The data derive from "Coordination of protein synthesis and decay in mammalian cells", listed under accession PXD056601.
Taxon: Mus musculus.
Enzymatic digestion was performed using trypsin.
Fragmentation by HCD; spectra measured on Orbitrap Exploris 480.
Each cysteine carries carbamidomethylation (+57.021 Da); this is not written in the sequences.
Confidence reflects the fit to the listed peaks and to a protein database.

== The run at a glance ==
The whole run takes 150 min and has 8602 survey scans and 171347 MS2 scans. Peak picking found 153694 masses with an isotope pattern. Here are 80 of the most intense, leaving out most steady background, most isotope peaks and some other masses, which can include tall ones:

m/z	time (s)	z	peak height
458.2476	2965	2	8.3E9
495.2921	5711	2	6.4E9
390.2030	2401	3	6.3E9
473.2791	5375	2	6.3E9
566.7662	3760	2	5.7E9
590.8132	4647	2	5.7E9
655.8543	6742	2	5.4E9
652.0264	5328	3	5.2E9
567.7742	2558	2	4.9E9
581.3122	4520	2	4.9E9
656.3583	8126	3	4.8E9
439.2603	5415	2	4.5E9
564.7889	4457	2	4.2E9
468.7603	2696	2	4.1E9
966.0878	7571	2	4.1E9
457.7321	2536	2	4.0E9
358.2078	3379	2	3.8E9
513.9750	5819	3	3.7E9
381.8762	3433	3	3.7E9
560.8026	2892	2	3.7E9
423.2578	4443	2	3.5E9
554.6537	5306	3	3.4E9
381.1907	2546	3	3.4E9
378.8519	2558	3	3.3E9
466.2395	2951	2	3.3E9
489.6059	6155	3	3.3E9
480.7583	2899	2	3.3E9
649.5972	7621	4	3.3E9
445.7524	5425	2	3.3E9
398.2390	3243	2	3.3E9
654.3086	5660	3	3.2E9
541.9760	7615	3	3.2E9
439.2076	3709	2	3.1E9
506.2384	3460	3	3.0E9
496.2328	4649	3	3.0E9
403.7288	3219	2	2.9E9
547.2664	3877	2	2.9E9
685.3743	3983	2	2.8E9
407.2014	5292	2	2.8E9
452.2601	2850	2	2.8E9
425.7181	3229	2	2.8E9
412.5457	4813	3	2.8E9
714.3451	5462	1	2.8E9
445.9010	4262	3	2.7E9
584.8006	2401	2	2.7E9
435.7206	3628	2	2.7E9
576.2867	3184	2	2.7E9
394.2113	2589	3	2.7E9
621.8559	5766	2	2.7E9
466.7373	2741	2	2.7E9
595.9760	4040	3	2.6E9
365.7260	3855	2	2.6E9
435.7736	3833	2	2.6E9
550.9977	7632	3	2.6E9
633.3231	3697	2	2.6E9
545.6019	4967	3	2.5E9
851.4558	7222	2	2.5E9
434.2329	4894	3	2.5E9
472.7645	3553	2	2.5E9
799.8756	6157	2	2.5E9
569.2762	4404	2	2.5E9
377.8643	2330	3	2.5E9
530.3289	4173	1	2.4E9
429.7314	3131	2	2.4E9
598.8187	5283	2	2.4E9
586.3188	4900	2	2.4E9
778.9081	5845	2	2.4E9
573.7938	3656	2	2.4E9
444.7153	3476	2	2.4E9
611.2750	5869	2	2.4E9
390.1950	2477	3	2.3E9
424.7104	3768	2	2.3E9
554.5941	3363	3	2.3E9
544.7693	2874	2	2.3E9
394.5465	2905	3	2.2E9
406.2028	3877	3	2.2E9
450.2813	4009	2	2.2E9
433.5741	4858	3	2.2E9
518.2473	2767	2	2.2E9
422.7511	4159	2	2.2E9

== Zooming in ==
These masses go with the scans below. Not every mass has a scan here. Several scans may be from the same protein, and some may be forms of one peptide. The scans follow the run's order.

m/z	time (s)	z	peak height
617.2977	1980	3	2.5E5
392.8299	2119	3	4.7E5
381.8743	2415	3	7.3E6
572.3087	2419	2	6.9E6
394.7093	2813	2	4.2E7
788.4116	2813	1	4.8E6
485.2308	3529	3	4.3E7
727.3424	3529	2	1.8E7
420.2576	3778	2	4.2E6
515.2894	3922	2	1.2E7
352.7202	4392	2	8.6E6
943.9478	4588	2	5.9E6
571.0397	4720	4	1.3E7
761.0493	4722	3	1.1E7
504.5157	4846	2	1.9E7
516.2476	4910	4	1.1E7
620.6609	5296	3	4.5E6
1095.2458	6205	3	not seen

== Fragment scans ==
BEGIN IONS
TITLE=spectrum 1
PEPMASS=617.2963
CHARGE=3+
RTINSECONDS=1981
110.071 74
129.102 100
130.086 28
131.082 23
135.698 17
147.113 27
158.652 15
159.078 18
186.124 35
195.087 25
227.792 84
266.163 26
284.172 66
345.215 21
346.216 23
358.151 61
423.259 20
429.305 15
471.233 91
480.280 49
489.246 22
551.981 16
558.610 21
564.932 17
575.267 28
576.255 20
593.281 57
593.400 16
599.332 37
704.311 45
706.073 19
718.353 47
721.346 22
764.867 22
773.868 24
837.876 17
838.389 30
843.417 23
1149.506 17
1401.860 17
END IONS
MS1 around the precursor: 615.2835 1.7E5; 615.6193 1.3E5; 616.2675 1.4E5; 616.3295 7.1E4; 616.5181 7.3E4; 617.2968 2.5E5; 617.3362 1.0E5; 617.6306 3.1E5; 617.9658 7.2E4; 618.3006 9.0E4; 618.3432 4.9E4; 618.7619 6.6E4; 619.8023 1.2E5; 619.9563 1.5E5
Suggested sequence: ASQQGKTEEGLQGHDHK (0.90)
From: Complex I intermediate-associated protein 30, mitochondrial (Ndufaf1, Q9CWX2)
Peak labels:
y1-H2O	129.102
imm. H	110.071
y2	284.172
y5	593.281
y13 2+	718.353
y6-NH3	704.311
y10 2+	575.267
y1-NH3	130.086
y1	147.113
y2-H2O	266.163
y14-NH3 2+	773.868
a2	131.082
y6	721.346
y5-NH3	576.255
b2	159.078

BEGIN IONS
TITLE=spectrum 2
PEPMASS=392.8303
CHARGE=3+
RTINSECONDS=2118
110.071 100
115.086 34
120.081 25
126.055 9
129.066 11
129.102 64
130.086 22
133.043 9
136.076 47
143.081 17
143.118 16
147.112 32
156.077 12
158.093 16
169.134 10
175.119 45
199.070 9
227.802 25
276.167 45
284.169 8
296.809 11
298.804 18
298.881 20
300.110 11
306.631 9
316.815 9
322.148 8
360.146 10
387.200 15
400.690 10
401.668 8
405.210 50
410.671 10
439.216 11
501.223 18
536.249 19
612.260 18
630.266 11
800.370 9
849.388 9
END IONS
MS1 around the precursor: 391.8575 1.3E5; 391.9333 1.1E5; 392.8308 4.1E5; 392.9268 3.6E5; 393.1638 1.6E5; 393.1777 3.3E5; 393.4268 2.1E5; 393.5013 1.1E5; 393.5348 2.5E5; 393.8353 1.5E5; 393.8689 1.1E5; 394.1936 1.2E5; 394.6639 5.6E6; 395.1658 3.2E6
Suggested sequence: NDM(+15.99)GLECGHK (0.99)
From: SH3 and PX domain-containing protein 2B (Sh3pxd2b, A2AAY5)
Peak labels:
imm. H	110.071
y1-H2O	129.102
y1	147.112
y1-NH3	130.086
y5-H2O	612.260
y4	501.223
y5	630.266
y7 2+	400.690
imm. C(cam)	133.043
y5-H2O 2+	306.631
y7	800.370
y2	284.169

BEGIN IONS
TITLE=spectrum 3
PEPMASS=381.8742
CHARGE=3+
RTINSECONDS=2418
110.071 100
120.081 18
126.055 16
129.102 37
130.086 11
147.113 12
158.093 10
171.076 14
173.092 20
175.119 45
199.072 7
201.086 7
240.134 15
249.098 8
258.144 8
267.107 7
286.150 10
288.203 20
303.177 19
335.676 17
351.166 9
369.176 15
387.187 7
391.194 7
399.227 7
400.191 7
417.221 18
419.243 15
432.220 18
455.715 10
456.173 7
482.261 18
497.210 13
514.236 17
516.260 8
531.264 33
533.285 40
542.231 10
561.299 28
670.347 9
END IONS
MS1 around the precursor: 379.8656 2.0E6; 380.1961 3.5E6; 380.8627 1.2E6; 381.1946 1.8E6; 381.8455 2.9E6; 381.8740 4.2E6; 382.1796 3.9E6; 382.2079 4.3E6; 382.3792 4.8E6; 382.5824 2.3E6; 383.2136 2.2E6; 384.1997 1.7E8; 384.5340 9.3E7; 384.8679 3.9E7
Suggested sequence: EKELLNNQR (0.99)
From: SH3 and PX domain-containing protein 2B (Sh3pxd2b, A2AAY5)
Peak labels:
y1	175.119
y4	531.264
y2	303.177
y3	417.221
b4-H2O	482.261
y4-NH3	514.236
b2-H2O	240.134
b3-H2O	369.176
y2-NH3	286.150
y1-NH3	158.093
b2	258.144
b3	387.187
y3-NH3	400.191

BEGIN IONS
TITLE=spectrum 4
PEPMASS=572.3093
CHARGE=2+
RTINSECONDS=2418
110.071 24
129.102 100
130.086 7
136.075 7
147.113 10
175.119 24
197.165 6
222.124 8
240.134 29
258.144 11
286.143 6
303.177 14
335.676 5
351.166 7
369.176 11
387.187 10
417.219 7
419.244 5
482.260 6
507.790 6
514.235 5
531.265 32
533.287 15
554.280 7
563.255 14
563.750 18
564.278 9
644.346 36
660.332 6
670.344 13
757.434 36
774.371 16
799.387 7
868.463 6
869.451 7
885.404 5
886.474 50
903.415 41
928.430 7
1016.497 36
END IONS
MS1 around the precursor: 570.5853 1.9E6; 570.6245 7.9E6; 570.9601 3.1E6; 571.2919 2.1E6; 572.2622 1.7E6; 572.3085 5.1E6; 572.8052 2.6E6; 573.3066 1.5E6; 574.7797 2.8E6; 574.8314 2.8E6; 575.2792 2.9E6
Same neutral mass as scan 3, in a different charge state and at about the same time. The peaks in common include scan 3's b2, b3, y1, y2, y3 and y4.
Suggested sequence: EKELLNNQR (0.99)
From: SH3 and PX domain-containing protein 2B (Sh3pxd2b, A2AAY5)
Peak labels:
y7	886.474
y5	644.346
y6	757.434
y4	531.265
b2-H2O	240.134
y1	175.119
y2	303.177
b3-H2O	369.176
b2	258.144
b3	387.187
y7-NH3	869.451
y3	417.219
b4-H2O	482.260
y8 2+	507.790
y7-H2O	868.463
y4-NH3	514.235
Further peaks fit a co-eluting peptide: QSEEHNMLR/2 at m/z 572.26, with y3 419.244, y4 533.287, y5 670.344, y6 799.387, y7 928.430

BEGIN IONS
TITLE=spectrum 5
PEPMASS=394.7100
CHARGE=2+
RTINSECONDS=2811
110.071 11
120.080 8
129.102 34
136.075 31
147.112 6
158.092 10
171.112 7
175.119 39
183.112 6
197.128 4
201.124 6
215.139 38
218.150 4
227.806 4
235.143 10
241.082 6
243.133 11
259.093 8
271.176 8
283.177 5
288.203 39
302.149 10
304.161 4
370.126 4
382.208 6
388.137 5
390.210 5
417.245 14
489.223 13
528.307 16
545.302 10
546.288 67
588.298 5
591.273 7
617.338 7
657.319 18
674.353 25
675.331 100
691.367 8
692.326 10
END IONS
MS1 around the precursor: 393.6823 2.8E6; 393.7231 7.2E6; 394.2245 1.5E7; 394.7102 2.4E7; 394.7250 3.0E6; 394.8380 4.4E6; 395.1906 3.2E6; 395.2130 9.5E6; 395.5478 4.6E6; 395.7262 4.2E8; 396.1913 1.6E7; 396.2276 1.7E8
Suggested sequence: IEEQAAK (0.90)
From: Complement C5 (C5, P06684)
Peak labels:
y6	675.331
y5	546.288
a2	215.139
y1-H2O	129.102
y6-H2O	657.319
y4	417.245
b2	243.133
y3-H2O	271.176
int. EE	259.093
int. EE-H2O	241.082
y1	147.112
y2-NH3	201.124
y2	218.150

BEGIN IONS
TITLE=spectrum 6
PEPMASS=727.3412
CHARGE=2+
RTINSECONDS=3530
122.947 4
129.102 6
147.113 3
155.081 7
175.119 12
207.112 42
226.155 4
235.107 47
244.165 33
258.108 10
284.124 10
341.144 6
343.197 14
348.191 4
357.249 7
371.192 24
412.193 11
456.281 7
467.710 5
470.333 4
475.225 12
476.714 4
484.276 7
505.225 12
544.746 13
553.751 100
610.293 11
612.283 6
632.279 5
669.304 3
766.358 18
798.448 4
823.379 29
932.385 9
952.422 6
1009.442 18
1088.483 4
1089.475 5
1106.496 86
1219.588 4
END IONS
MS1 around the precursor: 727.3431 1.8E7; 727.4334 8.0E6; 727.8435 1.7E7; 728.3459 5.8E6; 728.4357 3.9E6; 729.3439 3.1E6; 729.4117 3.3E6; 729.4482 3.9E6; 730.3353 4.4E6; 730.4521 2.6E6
Suggested sequence: SFLPGEGPGHGQDR (0.99)
From: SH3 and PX domain-containing protein 2B (Sh3pxd2b, A2AAY5)
Peak labels:
y11 2+	553.751
y11	1106.496
b2	235.107
a2	207.112
y8	823.379
y10	1009.442
y7	766.358
y11-H2O 2+	544.746
y10 2+	505.225
y4	475.225
y1	175.119
y12 2+	610.293
y8 2+	412.193
int. PGE	284.124
int. PG	155.081
y9	952.422
y5	612.283
int. PGEG	341.144
y11-NH3	1089.475
y9-H2O 2+	467.710
y11-H2O	1088.483
y9 2+	476.714
y12	1219.588
b3	348.191
y6	669.304

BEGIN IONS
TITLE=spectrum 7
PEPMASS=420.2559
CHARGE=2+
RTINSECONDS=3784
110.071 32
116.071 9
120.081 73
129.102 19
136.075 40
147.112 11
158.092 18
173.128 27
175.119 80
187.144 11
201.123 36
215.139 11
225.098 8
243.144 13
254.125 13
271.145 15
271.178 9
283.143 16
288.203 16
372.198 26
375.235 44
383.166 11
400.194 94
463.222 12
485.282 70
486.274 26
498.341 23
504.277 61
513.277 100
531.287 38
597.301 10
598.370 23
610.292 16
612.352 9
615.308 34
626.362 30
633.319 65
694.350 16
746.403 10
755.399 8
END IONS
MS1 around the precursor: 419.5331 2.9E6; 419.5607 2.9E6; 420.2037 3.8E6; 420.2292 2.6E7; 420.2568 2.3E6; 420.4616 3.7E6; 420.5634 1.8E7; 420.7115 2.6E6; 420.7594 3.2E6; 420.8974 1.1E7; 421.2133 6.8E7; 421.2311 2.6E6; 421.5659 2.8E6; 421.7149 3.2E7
Suggested sequence: QNVPIIR (0.70); none of these (0.30)
From: Vacuolar protein sorting-associated protein 53 homolog (Vps53, Q8CCB4), if the peptide is right
Peak labels:
y1	175.119
y4	498.341
y1-NH3	158.092
y2	288.203
y2-NH3	271.178
b2-H2O	225.098

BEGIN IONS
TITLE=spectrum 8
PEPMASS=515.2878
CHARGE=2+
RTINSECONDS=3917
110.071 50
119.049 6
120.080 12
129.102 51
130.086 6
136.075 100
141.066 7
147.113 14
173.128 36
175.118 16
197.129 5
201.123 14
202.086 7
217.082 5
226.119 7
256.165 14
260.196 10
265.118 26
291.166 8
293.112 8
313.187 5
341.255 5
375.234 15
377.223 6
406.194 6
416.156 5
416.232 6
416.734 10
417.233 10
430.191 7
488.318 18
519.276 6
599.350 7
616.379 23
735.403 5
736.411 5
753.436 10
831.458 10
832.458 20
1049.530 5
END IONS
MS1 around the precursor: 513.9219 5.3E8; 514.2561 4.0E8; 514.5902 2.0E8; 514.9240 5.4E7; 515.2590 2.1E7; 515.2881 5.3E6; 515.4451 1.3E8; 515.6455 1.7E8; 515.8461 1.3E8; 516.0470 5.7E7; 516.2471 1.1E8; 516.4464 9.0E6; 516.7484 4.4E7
Suggested sequence: KSPLDTVNR (0.60); DINAVAASLR (0.10); none of these (0.30)
Another sequence also explains some of the peaks.
From: Myomesin-1 (Myom1, Z4YJF5), if the peptide is right
Peak labels (first sequence):
y1	175.118
b3	313.187
Further peaks fit a co-eluting peptide: YESLTDPSKLDSGK/3 at m/z 513.92, with y1 147.113, y3 291.166, b2 293.112, y4 406.194, y5 519.276, y8 831.458

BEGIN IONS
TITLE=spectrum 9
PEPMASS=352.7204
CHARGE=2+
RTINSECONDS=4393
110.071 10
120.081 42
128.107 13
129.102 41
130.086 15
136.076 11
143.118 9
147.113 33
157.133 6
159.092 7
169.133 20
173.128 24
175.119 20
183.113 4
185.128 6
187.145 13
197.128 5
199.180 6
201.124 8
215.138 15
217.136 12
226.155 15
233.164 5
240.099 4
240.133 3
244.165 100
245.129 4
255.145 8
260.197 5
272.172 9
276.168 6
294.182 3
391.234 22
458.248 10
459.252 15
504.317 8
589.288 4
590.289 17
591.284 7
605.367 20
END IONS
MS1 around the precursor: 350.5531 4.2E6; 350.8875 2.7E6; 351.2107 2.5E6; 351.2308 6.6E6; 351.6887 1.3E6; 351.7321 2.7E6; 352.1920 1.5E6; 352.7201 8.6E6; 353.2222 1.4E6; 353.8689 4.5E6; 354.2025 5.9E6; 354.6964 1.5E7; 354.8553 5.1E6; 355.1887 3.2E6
Suggested sequence: not identified

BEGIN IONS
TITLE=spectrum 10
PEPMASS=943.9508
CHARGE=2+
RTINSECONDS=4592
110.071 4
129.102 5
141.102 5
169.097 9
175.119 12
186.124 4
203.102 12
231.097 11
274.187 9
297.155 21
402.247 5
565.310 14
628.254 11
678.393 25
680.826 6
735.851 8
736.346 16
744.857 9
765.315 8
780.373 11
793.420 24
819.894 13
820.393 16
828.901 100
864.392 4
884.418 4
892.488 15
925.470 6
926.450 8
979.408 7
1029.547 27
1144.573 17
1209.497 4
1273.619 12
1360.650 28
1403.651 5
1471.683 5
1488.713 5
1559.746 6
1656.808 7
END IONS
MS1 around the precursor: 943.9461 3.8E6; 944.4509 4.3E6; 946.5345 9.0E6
Suggested sequence: TEPAQSEDHVDIYNLR (0.99)
From: SH3 and PX domain-containing protein 2B (Sh3pxd2b, A2AAY5)
Peak labels:
y14 2+	828.901
y11	1360.650
y8	1029.547
y5	678.393
y6	793.420
int. PAQ	297.155
y9	1144.573
y14-NH3 2+	820.393
y12-NH3 2+	736.346
y7	892.488
y4	565.310
y14-H2O 2+	819.894
y1	175.119
a2	203.102
y10	1273.619
y13 2+	780.373
b2	231.097
int. PAQSED	628.254
y12 2+	744.857
int. PA	169.097
y12-H2O 2+	735.851
y14	1656.808
y11 2+	680.826
y13	1559.746
y12	1488.713
int. PA-CO	141.102
y3	402.247
y12-NH3	1471.683
y15-H2O 2+	884.418
imm. H	110.071
b11	1209.497

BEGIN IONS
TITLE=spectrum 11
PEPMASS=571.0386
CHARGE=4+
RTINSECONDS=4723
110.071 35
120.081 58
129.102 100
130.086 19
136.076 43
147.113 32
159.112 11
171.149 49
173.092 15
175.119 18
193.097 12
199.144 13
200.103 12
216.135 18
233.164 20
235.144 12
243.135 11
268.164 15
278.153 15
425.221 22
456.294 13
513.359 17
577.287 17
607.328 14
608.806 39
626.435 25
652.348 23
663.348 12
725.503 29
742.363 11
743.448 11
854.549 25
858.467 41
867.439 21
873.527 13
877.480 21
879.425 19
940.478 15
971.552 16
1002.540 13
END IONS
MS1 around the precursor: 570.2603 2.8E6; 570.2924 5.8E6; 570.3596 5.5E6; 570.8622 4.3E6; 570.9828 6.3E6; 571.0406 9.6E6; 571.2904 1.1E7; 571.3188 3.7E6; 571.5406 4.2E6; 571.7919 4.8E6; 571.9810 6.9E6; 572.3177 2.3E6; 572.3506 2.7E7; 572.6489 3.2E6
Suggested sequence: SKAELSEEKVDPTSQNLFMK (0.90)
From: SH3 and PX domain-containing protein 2B (Sh3pxd2b, A2AAY5)
Peak labels:
y1-H2O	129.102
imm. F	120.081
b11 2+	608.806
y1	147.113
y5	652.348
y3	425.221
y7	867.439
y1-NH3	130.086
b2	216.135
y2	278.153
b14-H2O 2+	742.363

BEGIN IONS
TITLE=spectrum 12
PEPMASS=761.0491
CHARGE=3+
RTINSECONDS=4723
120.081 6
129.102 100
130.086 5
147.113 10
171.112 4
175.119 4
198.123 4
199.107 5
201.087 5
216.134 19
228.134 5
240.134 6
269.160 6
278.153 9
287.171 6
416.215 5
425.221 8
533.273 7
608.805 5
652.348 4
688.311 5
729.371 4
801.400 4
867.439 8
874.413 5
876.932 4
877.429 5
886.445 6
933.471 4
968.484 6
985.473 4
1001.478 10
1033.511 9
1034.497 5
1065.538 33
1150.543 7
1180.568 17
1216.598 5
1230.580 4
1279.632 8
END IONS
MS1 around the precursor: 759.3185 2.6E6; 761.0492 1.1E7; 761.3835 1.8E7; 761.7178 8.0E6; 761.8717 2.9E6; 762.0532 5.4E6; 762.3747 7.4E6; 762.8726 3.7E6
Same neutral mass as scan 11, in a different charge state and at about the same time. The peaks in common include that scan's b2, b11 2+, y1, y2, y3, y5 and y7.
Suggested sequence: SKAELSEEKVDPTSQNLFMK (0.99)
From: SH3 and PX domain-containing protein 2B (Sh3pxd2b, A2AAY5)
Peak labels:
y1-H2O	129.102
y9	1065.538
b2	216.134
y10	1180.568
y1	147.113
y18 2+	1033.511
y2	278.153
y11	1279.632
y7	867.439
y3	425.221
y9 2+	533.273
b3	287.171
b3-H2O	269.160
y8	968.484
imm. F	120.081
b2-NH3	199.107
b11 2+	608.805
y15 2+ iso1	877.429
y1-NH3	130.086
b11	1216.598
int. NL	228.134
int. AE	201.087
b4	416.215
b8	874.413
y16 2+	933.471
b2-H2O	198.123
y15 2+	876.932
y5	652.348

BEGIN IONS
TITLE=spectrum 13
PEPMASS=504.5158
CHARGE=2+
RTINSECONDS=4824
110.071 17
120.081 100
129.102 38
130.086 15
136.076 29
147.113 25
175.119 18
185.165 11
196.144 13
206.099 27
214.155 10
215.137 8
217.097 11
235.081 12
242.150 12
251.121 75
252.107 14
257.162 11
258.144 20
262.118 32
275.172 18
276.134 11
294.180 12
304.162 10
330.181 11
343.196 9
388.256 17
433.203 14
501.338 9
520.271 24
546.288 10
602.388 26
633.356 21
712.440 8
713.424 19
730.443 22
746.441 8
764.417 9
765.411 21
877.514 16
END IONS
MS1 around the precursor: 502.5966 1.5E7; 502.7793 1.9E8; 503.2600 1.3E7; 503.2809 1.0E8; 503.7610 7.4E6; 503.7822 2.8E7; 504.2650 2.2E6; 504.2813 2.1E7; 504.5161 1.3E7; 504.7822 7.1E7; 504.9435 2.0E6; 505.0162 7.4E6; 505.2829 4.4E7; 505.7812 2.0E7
Suggested sequence: no reliable match
Seems to contain ions of: MFQTLIQK/2 at m/z 504.78, with y1 147.113, y2 275.172, y3 388.256, y4 501.338, y5 602.388, y6 730.443, y7 877.514

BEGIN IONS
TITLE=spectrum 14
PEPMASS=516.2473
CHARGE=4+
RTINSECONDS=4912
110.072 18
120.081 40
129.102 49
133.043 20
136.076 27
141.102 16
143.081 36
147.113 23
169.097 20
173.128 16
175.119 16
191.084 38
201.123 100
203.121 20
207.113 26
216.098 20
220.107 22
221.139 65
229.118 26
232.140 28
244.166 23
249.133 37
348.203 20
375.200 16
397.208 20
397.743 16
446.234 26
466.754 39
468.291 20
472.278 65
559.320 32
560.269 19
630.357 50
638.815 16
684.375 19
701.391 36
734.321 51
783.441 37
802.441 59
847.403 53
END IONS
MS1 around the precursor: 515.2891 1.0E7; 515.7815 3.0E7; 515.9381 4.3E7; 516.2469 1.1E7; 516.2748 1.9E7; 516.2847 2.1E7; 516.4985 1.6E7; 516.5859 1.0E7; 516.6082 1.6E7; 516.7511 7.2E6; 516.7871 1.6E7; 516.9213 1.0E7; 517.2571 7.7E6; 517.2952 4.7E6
Suggested sequence: QDVDLCLVSSCEFKHPK (0.60); none of these (0.40)
From: Microtubule-associated protein 1B (Map1b, P14873), if the peptide is right
Peak labels:
y1-H2O	129.102
imm. F	120.081
y1	147.113
y2	244.166
imm. C(cam)	133.043
a2	216.098
y9 2+	560.269
imm. H	110.072
Further peaks fit a co-eluting peptide: DITAALAAER/2 at m/z 515.78, with y1 175.119, b2 229.118, y3 375.200, y4 446.234, y5 559.320, y6 630.357, y7 701.391, y8 802.441

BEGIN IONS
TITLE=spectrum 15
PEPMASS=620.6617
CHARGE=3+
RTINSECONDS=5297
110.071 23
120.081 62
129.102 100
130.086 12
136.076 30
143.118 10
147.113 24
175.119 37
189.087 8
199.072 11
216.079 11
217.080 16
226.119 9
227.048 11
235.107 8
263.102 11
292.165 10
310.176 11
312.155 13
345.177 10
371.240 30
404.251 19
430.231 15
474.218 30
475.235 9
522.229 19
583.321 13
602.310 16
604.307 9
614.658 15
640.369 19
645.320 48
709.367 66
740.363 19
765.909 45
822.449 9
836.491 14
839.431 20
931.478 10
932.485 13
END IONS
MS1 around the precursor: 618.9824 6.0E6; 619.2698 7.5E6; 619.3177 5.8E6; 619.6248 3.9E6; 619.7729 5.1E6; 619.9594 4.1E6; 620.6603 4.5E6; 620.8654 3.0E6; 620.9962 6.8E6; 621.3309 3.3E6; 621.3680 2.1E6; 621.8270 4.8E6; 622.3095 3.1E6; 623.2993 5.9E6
Suggested sequence: ESIIKSEEELLERER (0.90)
From: SH3 and PX domain-containing protein 2B (Sh3pxd2b, A2AAY5)
Peak labels:
y11 2+	709.367
y10 2+	645.320
y12 2+	765.909
y1	175.119
int. KSEE	474.218
b6-H2O	640.369
b2	217.080
p-H2O 3+	614.658
b3-H2O	312.155
b2-H2O	199.072
int. KSE	345.177
y13 2+	822.449
a2	189.087

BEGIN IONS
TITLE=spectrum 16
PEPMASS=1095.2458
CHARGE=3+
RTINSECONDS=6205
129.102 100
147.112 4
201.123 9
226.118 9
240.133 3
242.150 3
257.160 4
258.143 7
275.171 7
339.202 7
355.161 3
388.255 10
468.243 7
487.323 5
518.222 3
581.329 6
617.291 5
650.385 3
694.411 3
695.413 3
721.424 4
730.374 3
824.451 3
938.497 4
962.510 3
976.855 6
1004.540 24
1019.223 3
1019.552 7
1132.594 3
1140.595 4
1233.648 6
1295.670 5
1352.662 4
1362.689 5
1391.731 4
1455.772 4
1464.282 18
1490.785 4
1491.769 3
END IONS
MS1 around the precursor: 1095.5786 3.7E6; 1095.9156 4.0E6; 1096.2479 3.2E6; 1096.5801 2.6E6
Suggested sequence: DIKPQLELIEDEEKLKETQPGEAYVIQK (0.99)
From: Microtubule-associated protein 1B (Map1b, P14873)
Peak labels:
y1-H2O	129.102
y9	1004.540
y3	388.255
a2	201.123
int. PQ	226.118
y2-NH3	258.143
y2	275.171
int. PQLE	468.243
b3-H2O	339.202
y11	1233.648
b10-H2O 2+	581.329
y12	1362.689
y4	487.323
int. PGEAYV	617.291
y2-H2O	257.160
b19 2+	1140.595
y6	721.424
y1	147.112
y13	1490.785
y5	650.385
b6	695.413
int. PQLELI	694.411
b7	824.451
y10	1132.594
int. PGEAY	518.222
int. QL	242.150
int. PGEA	355.161

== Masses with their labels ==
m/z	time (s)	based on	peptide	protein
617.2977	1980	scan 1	ASQQGKTEEGLQGHDHK	Ndufaf1
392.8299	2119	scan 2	NDM(+15.99)GLECGHK	Sh3pxd2b
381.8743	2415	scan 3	EKELLNNQR	Sh3pxd2b
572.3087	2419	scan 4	EKELLNNQR	Sh3pxd2b
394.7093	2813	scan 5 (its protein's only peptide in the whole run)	IEEQAAK	C5 (rests on one peptide)
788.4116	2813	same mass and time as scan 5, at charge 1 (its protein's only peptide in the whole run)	IEEQAAK	C5 (rests on one peptide)
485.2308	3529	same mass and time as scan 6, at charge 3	SFLPGEGPGHGQDR	Sh3pxd2b
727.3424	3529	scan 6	SFLPGEGPGHGQDR	Sh3pxd2b
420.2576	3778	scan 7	QNVPIIR (uncertain)	Vps53, if the peptide is right
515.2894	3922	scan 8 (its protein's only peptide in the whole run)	KSPLDTVNR (uncertain)	Myom1, if the peptide is right (rests on one peptide)
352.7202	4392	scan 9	unlabelled	-
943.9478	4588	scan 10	TEPAQSEDHVDIYNLR	Sh3pxd2b
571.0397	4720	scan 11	SKAELSEEKVDPTSQNLFMK	Sh3pxd2b
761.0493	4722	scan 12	SKAELSEEKVDPTSQNLFMK	Sh3pxd2b
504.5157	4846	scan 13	unlabelled	-
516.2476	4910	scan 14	QDVDLCLVSSCEFKHPK (uncertain)	Map1b, if the peptide is right
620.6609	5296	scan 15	ESIIKSEEELLERER	Sh3pxd2b
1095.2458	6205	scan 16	DIKPQLELIEDEEKLKETQPGEAYVIQK	Map1b

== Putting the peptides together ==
- Scans 2, 3, 4, 6, 10, 11, 12 and 15: 6 peptides of SH3 and PX domain-containing protein 2B (Sh3pxd2b, A2AAY5). These scans cover residues 313-321, 527-541, 589-598, 615-634, 649-664 and 696-709 of its 908 residues.